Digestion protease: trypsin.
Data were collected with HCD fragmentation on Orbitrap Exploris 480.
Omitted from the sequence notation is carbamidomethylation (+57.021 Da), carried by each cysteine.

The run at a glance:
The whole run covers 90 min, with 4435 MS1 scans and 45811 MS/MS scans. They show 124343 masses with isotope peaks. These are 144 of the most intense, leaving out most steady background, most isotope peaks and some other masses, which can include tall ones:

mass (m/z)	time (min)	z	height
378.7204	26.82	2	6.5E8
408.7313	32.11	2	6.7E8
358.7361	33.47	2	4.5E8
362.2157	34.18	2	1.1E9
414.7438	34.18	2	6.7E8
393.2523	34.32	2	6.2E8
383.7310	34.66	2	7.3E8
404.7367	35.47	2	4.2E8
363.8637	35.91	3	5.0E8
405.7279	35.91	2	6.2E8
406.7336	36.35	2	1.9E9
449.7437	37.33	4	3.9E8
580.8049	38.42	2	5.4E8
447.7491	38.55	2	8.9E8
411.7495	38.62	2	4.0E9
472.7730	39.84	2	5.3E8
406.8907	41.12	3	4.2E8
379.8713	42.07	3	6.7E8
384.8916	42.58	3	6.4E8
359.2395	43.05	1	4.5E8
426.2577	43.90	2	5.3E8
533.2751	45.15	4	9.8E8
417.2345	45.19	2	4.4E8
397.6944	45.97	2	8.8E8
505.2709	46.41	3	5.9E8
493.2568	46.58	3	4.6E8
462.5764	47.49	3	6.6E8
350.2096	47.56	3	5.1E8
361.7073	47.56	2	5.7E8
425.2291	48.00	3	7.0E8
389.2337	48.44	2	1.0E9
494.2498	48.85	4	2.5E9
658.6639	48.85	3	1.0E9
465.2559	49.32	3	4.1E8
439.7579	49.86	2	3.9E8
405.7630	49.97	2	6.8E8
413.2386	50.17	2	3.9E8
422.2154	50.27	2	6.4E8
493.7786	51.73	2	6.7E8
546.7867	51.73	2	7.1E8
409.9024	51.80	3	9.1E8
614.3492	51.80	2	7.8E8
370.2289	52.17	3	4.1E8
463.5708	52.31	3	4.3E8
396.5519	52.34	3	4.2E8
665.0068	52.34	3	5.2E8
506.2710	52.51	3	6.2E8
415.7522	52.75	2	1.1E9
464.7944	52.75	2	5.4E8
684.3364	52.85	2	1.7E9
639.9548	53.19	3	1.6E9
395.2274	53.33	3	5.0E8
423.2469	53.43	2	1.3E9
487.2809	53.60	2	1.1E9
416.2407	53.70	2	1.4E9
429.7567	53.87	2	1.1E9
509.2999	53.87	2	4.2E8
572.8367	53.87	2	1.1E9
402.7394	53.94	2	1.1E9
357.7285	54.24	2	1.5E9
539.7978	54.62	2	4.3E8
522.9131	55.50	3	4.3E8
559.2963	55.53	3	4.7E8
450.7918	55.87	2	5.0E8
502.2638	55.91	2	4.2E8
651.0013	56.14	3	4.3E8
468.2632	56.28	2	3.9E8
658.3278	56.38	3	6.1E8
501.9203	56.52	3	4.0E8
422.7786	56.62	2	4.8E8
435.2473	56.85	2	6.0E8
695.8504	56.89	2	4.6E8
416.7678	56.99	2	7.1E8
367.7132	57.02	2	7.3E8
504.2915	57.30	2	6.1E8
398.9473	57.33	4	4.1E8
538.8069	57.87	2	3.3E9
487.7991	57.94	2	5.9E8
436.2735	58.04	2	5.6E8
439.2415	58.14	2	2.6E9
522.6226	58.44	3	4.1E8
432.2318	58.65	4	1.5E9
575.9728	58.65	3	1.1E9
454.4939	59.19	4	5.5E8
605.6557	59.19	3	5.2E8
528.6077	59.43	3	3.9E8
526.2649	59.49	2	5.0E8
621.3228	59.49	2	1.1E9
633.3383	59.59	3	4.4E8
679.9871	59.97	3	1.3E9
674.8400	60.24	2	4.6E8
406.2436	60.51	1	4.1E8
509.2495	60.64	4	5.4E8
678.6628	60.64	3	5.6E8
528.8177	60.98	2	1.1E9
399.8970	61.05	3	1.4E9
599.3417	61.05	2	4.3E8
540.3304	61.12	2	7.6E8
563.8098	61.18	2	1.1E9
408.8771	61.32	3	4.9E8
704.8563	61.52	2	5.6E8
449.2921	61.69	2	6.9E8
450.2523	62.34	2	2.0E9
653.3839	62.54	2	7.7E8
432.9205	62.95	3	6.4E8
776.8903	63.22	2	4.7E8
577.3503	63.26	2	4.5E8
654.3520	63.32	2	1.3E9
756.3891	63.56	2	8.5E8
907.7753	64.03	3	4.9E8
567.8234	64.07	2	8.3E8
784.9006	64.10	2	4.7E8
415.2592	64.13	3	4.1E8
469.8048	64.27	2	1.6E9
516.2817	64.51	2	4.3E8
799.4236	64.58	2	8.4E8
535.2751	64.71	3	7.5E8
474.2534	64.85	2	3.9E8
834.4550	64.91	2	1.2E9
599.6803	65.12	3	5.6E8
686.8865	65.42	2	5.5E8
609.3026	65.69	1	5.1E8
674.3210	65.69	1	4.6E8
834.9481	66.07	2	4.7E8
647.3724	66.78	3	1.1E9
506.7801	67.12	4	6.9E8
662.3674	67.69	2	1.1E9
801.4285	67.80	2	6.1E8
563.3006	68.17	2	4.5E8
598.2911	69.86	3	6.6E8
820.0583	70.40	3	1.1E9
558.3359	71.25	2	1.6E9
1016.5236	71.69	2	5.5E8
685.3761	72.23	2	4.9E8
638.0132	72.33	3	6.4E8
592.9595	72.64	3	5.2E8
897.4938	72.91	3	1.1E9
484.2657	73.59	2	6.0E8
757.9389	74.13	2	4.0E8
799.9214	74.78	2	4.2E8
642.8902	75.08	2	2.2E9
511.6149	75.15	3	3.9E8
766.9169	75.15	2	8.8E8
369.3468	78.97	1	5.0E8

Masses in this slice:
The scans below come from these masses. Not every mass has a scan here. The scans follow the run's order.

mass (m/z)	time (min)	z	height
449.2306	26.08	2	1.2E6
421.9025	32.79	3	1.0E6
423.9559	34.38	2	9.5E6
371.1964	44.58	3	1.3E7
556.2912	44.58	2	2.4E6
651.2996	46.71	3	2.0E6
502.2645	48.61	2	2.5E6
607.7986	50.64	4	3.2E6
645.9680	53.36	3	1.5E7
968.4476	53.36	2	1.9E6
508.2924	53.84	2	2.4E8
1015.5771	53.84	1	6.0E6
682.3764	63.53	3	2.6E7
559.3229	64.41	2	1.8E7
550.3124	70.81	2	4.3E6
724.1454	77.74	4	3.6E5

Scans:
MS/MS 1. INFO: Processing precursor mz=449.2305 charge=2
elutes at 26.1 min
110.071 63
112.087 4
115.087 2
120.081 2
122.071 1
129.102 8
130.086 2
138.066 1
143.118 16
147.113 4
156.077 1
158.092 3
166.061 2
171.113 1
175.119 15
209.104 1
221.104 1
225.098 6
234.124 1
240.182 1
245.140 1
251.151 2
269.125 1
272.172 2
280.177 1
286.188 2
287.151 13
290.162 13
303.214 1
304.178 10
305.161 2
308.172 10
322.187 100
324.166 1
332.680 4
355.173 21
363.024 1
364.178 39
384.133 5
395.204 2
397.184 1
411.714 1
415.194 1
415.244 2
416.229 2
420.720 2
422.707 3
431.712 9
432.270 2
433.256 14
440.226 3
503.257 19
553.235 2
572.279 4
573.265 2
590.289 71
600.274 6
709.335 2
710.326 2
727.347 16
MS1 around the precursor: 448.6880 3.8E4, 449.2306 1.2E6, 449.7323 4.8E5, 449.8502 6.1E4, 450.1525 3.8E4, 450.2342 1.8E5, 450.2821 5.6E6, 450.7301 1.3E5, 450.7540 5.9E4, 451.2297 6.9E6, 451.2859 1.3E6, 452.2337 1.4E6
Peak assignments: y1+ +R 175.119; y4+ +AQE 503.257; y5+ +S 590.289; y6+ +H 727.347; y6++ 364.178; y7++ +L 420.720; b2+ +GL 171.113; b3+ +H 308.172; b4+ +S 395.204; y1-NH3+ 158.092; y3-NH3+ 415.194; y5-H2O+ 572.279; y5-NH3+ 573.265; y6-H2O+ 709.335; y6-NH3+ 710.326; y6-H2O++ 355.173; y7-H2O++ 411.714; b3-H2O+ 290.162; a2+ 143.118; a3+ 280.177; p-H2O++ 440.226; internal HS 225.098; internal LH 251.151; imm(H) 110.071; imm(R-NH3) 112.087
Shortlist:
1) GLHSAQER [0.99]

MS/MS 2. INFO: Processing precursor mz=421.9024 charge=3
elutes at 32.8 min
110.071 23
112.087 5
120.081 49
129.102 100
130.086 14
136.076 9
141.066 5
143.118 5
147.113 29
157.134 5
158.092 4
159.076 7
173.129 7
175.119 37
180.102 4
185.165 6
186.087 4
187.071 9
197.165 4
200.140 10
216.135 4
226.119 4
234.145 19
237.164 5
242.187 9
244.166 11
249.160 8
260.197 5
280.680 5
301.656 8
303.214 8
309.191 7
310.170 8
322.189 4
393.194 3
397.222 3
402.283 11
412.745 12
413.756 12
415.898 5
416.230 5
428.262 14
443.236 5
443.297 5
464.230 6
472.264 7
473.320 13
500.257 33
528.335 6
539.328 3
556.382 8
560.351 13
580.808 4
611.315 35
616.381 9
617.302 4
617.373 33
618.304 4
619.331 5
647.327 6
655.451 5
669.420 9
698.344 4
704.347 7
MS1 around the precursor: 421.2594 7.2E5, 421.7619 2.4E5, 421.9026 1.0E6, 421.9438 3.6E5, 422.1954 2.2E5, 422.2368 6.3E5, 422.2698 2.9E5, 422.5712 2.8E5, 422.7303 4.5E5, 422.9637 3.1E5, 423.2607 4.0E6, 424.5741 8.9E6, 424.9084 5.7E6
Peak assignments: y1+ +R 175.119; y2+ +K 303.214; y3+ +V 402.283; y4+ +A 473.320; y4++ 237.164; y5+ +S 560.351; y5++ 280.680; y6+ +G 617.373; y6++ 309.191; b3++ +TRG 158.092; b4+ +Q 443.236; b5+ +G 500.257; b6+ +F 647.327; b7+ +G 704.347; a5+ 472.264; a6+ 619.331; p-H2O+++ 415.898; p-NH3+++ 416.230; imm(R-NH3) 112.087; imm(F) 120.081
Shortlist:
1) TRGQGFGSAVKR [0.99]

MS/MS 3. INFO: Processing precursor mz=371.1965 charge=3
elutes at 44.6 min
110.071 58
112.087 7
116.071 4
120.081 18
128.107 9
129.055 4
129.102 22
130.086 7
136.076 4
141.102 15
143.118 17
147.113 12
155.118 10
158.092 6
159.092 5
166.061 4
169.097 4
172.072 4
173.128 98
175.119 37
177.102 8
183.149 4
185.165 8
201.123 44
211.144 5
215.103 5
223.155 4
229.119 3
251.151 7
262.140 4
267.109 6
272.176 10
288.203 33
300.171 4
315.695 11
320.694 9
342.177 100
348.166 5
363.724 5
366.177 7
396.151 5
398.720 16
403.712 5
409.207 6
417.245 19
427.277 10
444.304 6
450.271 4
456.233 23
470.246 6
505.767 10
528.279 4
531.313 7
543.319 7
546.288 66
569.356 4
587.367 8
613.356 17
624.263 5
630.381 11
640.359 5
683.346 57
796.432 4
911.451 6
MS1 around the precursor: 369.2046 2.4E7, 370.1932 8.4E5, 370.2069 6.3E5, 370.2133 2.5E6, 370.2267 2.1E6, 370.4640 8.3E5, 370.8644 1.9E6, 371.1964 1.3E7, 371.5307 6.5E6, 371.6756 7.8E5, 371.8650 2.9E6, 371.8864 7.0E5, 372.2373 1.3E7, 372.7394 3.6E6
Peak assignments: y1+ +R 175.119; y2+ +I 288.203; y3+ +E 417.245; y4+ +E 546.288; y5+ +H 683.346; y5++ 342.177; y6+ +I 796.432; y6++ 398.720; y7+ +D 911.451; y7++ 456.233; y8++ +V 505.767; b2+ +TV 201.123; y1-NH3+ 158.092; y4-H2O+ 528.279; a2+ 173.128; internal VD 215.103; internal IH-CO 223.155; internal DI 229.119; internal IH 251.151; internal HE 267.109; internal DIH 366.177; internal HEE 396.151; imm(H) 110.071; imm(R-NH3) 112.087
Shortlist:
1) TVDIHEEIR [0.99]

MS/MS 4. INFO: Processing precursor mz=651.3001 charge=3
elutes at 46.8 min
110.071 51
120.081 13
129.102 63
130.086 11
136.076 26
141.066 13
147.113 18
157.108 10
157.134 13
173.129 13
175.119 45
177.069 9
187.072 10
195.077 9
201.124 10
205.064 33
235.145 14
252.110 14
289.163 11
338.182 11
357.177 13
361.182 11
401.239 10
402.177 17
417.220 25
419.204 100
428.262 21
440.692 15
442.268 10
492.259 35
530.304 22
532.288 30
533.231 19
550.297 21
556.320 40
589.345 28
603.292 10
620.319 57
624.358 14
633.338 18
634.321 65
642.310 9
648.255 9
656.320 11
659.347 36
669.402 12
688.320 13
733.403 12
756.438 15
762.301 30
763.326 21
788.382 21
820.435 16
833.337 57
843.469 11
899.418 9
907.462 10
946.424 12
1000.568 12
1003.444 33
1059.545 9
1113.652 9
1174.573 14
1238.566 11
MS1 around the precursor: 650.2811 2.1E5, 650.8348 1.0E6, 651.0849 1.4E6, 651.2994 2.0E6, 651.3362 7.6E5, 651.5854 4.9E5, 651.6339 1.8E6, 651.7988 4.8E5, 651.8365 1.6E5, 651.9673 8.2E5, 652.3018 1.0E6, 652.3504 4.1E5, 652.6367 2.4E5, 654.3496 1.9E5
Peak assignments: y1+ +R 175.119; y4+ +GM[+15.9949]I 492.259; y5+ +Q 620.319; y6+ +I 733.403; y7+ +S 820.435; y8+ +S 907.462; y11+ +DDT 1238.566; y12++ +H 688.320; b2+ +M[+15.9949]G 205.064; y1-H2O+ 157.108; y4-CH4SO+ 428.262; y5-CH4SO+ 556.320; y5-NH3+ 603.292; y6-CH4SO+ 669.402; y7-CH4SO+ 756.438; y8-CH4SO+ 843.469; y10-CH4SO+ 1059.545; y11-CH4SO+ 1174.573; y12-CH4SO++ 656.320; b2-CH4SO+ 141.066; a2+ 177.069; imm(H) 110.071
Shortlist:
1) M[+15.9949]GSSVVHDDTSSIQGM[+15.9949]IR [0.99]

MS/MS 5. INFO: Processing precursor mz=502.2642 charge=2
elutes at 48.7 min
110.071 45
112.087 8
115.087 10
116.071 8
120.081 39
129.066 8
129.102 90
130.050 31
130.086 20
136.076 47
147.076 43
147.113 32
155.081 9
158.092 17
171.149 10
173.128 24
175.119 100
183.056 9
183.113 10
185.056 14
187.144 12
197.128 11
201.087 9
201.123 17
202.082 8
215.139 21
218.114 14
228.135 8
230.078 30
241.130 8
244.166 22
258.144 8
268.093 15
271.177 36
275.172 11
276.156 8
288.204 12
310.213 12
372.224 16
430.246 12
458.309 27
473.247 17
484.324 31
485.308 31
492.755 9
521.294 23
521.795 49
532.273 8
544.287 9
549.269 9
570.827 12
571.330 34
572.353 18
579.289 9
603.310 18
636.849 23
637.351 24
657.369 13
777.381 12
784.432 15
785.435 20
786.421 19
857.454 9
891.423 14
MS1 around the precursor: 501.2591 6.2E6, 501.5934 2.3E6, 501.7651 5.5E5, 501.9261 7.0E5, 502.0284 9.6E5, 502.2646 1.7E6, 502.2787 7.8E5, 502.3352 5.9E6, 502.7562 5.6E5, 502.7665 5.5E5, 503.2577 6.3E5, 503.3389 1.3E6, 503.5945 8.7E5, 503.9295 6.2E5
Peak assignments: y1+ +Q 147.076; y2+ +A 218.114; b4+ 430.246; b5+ +N 544.287; b6+ +I 657.369; b7+ +E 786.421; b8+ +A 857.454; y1-H2O+ 129.066; y1-NH3+ 130.050; y2-NH3+ 201.087; imm(F) 120.081
Shortlist:
1) KPGFNIEAQ [0.80]
2) something unlisted [0.20]

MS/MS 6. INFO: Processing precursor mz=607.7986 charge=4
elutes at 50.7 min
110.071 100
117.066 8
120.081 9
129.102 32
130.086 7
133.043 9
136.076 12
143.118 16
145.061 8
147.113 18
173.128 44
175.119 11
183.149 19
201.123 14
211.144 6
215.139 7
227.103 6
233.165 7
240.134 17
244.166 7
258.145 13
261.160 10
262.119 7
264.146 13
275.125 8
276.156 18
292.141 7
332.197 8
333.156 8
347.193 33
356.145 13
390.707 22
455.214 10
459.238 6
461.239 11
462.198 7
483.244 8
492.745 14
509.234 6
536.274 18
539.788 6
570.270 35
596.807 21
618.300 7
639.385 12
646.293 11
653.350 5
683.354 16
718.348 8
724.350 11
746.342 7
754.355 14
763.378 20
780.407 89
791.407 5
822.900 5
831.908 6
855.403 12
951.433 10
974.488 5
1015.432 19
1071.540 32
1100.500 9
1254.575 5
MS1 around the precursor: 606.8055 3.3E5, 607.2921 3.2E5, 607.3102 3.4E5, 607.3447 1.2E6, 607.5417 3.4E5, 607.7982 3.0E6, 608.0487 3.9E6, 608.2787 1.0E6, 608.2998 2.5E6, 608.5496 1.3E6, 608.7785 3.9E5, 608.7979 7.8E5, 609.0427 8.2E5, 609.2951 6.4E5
Peak assignments: y1+ +R 175.119; y4+ +YTM 570.270; y5+ +I 683.354; y6+ +P 780.407; y6++ 390.707; y7++ +H 459.238; y8+ +G 974.488; y9+ +P 1071.540; y9++ 536.274; y13++ 763.378; y14++ +H 831.908; y18+++ 724.350; b2+ +GS 145.061; b3+ +I 258.145; y14-H2O++ 822.900; b3-H2O+ 240.134; a2+ 117.066; internal SI-CO 173.128; internal PI-CO 183.149; internal SI 201.123; internal PI 211.144; internal PE 227.103; internal HH 275.125; internal PGH 292.141; internal PEE 356.145; internal PEEV 455.214; internal EEIH 509.234; imm(H) 110.071; imm(Y) 136.076
Shortlist:
1) GSIEEIHHPEEVPGHPIYTMR [0.99]

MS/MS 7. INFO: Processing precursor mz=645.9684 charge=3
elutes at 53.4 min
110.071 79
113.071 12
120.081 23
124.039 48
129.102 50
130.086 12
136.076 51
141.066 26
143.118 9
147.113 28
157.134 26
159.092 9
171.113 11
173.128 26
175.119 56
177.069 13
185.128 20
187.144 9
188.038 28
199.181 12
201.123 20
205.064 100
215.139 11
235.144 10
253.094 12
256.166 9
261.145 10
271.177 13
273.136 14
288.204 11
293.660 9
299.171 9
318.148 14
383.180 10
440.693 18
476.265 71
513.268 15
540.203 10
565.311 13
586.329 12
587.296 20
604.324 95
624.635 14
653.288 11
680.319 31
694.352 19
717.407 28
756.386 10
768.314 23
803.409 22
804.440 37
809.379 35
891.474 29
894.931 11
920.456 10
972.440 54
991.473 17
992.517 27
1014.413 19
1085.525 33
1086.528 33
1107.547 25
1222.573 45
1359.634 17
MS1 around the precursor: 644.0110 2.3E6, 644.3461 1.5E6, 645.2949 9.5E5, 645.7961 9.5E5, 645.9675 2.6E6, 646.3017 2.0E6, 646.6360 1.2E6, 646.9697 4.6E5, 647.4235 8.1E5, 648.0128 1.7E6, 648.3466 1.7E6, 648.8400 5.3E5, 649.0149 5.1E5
Against scan 4, this peptide measures about 16.00 Da lighter. Shared peaks include that scan's b2+ and y1+. Shifted by that mass: scan 4's y4+ to 476.265, y5+ to 604.324, y6+ to 717.407, y7+ to 804.440, y8+ to 891.474.
Peak assignments: y1+ +R 175.119; y2+ +I 288.204; y4+ +GM 476.265; y5+ +Q 604.324; y6+ +I 717.407; y7+ +S 804.440; y8+ +S 891.474; y9+ +T 992.517; y10+ +D 1107.547; y11+ +D 1222.573; y12+ +H 1359.634; y12++ 680.319; y17++ 894.931; b2+ +M[+15.9949]G 205.064; y2-NH3+ 271.177; y5-NH3+ 587.296; b2-CH4SO+ 141.066; b6-CH4SO+ 513.268; a2+ 177.069; p-CH4SO+++ 624.635; internal SI-CO 173.128; internal SI 201.123; internal HD 253.094; internal IQG 299.171; imm(H) 110.071
Shortlist:
1) M[+15.9949]GSSVVHDDTSSIQGMIR [0.99]

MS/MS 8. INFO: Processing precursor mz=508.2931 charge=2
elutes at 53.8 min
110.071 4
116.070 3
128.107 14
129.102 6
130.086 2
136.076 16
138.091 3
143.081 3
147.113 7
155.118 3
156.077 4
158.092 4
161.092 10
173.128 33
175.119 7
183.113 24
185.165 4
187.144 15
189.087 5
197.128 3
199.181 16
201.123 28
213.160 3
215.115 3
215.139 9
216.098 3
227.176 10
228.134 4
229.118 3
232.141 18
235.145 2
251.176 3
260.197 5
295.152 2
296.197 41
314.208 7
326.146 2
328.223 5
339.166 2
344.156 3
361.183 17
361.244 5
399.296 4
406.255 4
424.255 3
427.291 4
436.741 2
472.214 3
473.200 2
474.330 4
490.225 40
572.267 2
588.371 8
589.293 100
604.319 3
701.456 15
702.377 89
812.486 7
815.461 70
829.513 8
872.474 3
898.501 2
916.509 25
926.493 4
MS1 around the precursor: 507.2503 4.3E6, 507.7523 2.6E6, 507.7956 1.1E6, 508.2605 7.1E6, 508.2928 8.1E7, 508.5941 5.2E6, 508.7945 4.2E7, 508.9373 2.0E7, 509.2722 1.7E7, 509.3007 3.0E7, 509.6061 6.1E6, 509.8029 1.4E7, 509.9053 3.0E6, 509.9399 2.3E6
Peak assignments: y1+ +R 175.119; y2+ +G 232.141; y3+ +E 361.183; y4+ +E 490.225; y5+ +V 589.293; y5++ 295.152; y6+ +L 702.377; y7+ +L 815.461; y8+ +T 916.509; b2+ +VT 201.123; b3+ +L 314.208; b4+ +L 427.291; y1-NH3+ 158.092; y2-NH3+ 215.115; y3-NH3+ 344.156; y4-H2O+ 472.214; y4-NH3+ 473.200; y5-NH3+ 572.267; y8-H2O+ 898.501; b2-H2O+ 183.113; b3-H2O+ 296.197; a2+ 173.128; a4+ 399.296; internal LV-CO 185.165; internal TL-CO 187.144; internal TL-H2O 197.128; internal LL-CO 199.181; internal LV 213.160; internal TL 215.139; internal LL 227.176; internal VE 229.118; internal TLL 328.223
Shortlist:
1) VTLLVEEGR [0.99]

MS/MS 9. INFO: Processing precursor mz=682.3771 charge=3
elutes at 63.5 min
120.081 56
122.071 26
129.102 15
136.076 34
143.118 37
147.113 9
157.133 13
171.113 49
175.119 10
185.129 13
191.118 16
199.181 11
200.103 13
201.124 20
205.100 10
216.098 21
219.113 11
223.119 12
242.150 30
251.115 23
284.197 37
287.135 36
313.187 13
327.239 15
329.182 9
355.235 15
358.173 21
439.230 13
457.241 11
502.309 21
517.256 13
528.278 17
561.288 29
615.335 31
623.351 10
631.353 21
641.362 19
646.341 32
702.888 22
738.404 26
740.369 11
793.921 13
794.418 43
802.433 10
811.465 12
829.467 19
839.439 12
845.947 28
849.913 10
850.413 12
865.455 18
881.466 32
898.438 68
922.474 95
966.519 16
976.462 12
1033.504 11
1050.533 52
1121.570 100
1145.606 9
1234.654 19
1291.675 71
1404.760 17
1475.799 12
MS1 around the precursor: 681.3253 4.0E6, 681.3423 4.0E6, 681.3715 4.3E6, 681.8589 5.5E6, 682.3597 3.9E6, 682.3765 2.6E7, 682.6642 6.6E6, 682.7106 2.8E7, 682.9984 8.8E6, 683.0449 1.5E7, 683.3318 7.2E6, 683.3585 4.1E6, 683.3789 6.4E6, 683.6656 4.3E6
Peak assignments: y1+ +K 147.113; y4+ +QAR 502.309; y5+ +E 631.353; y6+ +Y 794.418; y7+ +A 865.455; y8+ +G 922.474; y9+ +Q 1050.533; y10+ +A 1121.570; y10++ 561.288; y11+ +I 1234.654; y12+ +G 1291.675; y12++ 646.341; y13+ +L 1404.760; y13++ 702.888; y14+ +A 1475.799; y14++ 738.404; y15++ +Q 802.433; y16++ +S 845.947; y17++ +A 881.466; y19++ +GI 966.519; b2+ +IG 171.113; b3+ +I 284.197; b4+ +A 355.235; b7+ +SQA 641.362; b9+ +LG 811.465; y1-H2O+ 129.102; y9-NH3+ 1033.504; y9-NH3++ 517.256; y15-NH3++ 793.921; b7-H2O+ 623.351; a2+ 143.118; a4+ 327.239; internal IA-CO 157.133; internal IA 185.129; internal QA 200.103; internal SQ 216.098; internal GIA 242.150; internal ASQ 287.135; internal QAL 313.187; internal GIAS 329.182; internal ASQA 358.173; imm(Y) 136.076
Shortlist:
1) IGIASQALGIAQGAYEQARK [0.99]

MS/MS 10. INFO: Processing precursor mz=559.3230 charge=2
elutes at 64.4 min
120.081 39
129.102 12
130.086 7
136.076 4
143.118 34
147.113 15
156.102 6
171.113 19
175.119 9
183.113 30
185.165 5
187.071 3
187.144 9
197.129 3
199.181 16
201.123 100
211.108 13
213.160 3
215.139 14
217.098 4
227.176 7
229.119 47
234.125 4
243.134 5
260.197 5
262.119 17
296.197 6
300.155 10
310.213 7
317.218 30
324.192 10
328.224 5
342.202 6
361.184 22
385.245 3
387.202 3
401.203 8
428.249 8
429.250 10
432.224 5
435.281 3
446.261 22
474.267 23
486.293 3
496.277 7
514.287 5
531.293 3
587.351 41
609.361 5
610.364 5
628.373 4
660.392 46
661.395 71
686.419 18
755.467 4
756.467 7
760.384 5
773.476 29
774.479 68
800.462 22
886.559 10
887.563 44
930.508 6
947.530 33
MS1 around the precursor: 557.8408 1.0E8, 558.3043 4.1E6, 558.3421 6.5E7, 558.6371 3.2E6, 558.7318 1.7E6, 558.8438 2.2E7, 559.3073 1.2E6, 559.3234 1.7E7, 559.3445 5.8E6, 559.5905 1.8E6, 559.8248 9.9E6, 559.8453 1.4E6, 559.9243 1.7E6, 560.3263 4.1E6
Peak assignments: y1+ +R 175.119; y3+ +GE 361.184; y4+ +L 474.267; y5+ +I 587.351; y6+ +V 686.419; y7+ +N 800.462; y8+ +F 947.530; b2+ +AV 171.113; b4+ +FN 432.224; b5+ +V 531.293; y8-NH3+ 930.508; a2+ 143.118; internal LGE 300.155; imm(F) 120.081
Shortlist:
1) AVFNVILGER [0.99]

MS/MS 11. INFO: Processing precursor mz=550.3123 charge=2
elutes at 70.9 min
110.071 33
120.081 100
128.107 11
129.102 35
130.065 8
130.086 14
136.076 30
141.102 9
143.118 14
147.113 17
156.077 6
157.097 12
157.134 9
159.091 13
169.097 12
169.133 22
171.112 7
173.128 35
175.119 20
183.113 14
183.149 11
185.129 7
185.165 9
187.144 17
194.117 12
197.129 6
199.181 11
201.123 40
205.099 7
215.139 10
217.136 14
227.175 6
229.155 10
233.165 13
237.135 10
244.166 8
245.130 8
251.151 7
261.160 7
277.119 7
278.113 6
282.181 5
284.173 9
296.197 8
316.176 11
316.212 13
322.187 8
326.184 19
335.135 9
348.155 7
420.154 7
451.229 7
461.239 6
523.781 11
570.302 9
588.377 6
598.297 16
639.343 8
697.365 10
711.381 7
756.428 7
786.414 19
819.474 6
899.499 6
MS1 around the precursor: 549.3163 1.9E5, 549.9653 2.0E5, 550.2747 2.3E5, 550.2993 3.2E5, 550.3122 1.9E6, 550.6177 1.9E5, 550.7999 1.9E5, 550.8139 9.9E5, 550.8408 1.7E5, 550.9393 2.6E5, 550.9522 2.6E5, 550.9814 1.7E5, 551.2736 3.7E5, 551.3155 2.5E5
Peak assignments: y3+ +HVA 326.184; y6+ +EAL 639.343; y7+ +F 786.414; y8+ +I 899.499; b2+ +VT 201.123; y2-H2O+ 171.112; b2-H2O+ 183.113; b3-H2O+ 296.197; b7-H2O+ 756.428; a2+ 173.128; internal ALH 322.187; internal FEA 348.155; internal EALH 451.229; internal IFEA 461.239; imm(H) 110.071; imm(F) 120.081
Shortlist:
1) VTIFEALHVA [0.75]
2) something unlisted [0.25]

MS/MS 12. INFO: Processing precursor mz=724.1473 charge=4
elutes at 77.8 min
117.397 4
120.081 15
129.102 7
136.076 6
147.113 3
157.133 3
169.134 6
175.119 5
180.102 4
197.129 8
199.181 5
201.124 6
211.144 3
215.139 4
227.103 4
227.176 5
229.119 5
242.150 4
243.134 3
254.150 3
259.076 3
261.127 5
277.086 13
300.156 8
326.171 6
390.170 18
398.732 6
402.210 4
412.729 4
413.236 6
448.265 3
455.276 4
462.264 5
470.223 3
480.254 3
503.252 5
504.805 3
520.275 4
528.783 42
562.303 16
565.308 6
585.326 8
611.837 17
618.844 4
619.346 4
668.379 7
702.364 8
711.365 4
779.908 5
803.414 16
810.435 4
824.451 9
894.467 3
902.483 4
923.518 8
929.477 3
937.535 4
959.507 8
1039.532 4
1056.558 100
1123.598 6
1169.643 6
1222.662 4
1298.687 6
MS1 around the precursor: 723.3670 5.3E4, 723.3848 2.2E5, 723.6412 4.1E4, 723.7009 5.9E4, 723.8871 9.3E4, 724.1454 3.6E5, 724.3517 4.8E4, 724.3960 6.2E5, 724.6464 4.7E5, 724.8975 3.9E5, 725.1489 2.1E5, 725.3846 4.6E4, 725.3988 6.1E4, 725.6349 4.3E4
Peak assignments: y1+ +R 175.119; y4+ +NYL 565.308; y5+ +H 702.364; y6+ +T 803.414; y6++ 402.210; y7+ +V 902.483; y8+ +G 959.507; y8++ 480.254; y9+ +P 1056.558; y9++ 528.783; y10+ +L 1169.643; y10++ 585.326; y11+ +E 1298.687; y13++ +LM[+15.9949] 779.908; y13+++ 520.275; y16++ +ADL 929.477; b2+ +VP 197.129; b3+ +E 326.171; b7+ 810.435; b8+ +I 923.518; b8++ 462.264; b11+ +LAD 1222.662; b11++ 611.837; b12++ +L 668.379; y9-NH3+ 1039.532; a2+ 169.134; internal IL-CO 199.181; internal VT 201.124; internal LP 211.144; internal EL-CO 215.139; internal PE 227.103; internal IL 227.176; internal DL 229.119; internal IQ 242.150; internal EL 243.134; internal PGV 254.150; internal M[+15.9949]E-H2O 259.076; internal LM[+15.9949] 261.127; internal M[+15.9949]E 277.086; internal LAD 300.156; internal LM[+15.9949]E 390.170; internal PEDK 470.223; internal LLM[+15.9949]E 503.252; internal PEDKIQ 711.365; imm(Y) 136.076
Shortlist:
1) VPEDKIQILADLLM[+15.9949]ELPGVTHNYLR [0.90]

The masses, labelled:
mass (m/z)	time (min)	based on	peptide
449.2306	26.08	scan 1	GLHSAQER
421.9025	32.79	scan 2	TRGQGFGSAVKR
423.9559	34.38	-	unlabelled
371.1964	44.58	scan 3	TVDIHEEIR
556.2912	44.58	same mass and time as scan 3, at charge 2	TVDIHEEIR
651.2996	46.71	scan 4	M[+15.9949]GSSVVHDDTSSIQGM[+15.9949]IR
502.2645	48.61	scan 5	KPGFNIEAQ (uncertain)
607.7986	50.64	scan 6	GSIEEIHHPEEVPGHPIYTMR
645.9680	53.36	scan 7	M[+15.9949]GSSVVHDDTSSIQGMIR
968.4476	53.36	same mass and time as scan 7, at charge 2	M[+15.9949]GSSVVHDDTSSIQGMIR
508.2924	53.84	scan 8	VTLLVEEGR
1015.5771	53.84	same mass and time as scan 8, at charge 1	VTLLVEEGR
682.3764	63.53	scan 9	IGIASQALGIAQGAYEQARK
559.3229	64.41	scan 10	AVFNVILGER
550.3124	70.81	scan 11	VTIFEALHVA (uncertain)
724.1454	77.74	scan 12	VPEDKIQILADLLM[+15.9949]ELPGVTHNYLR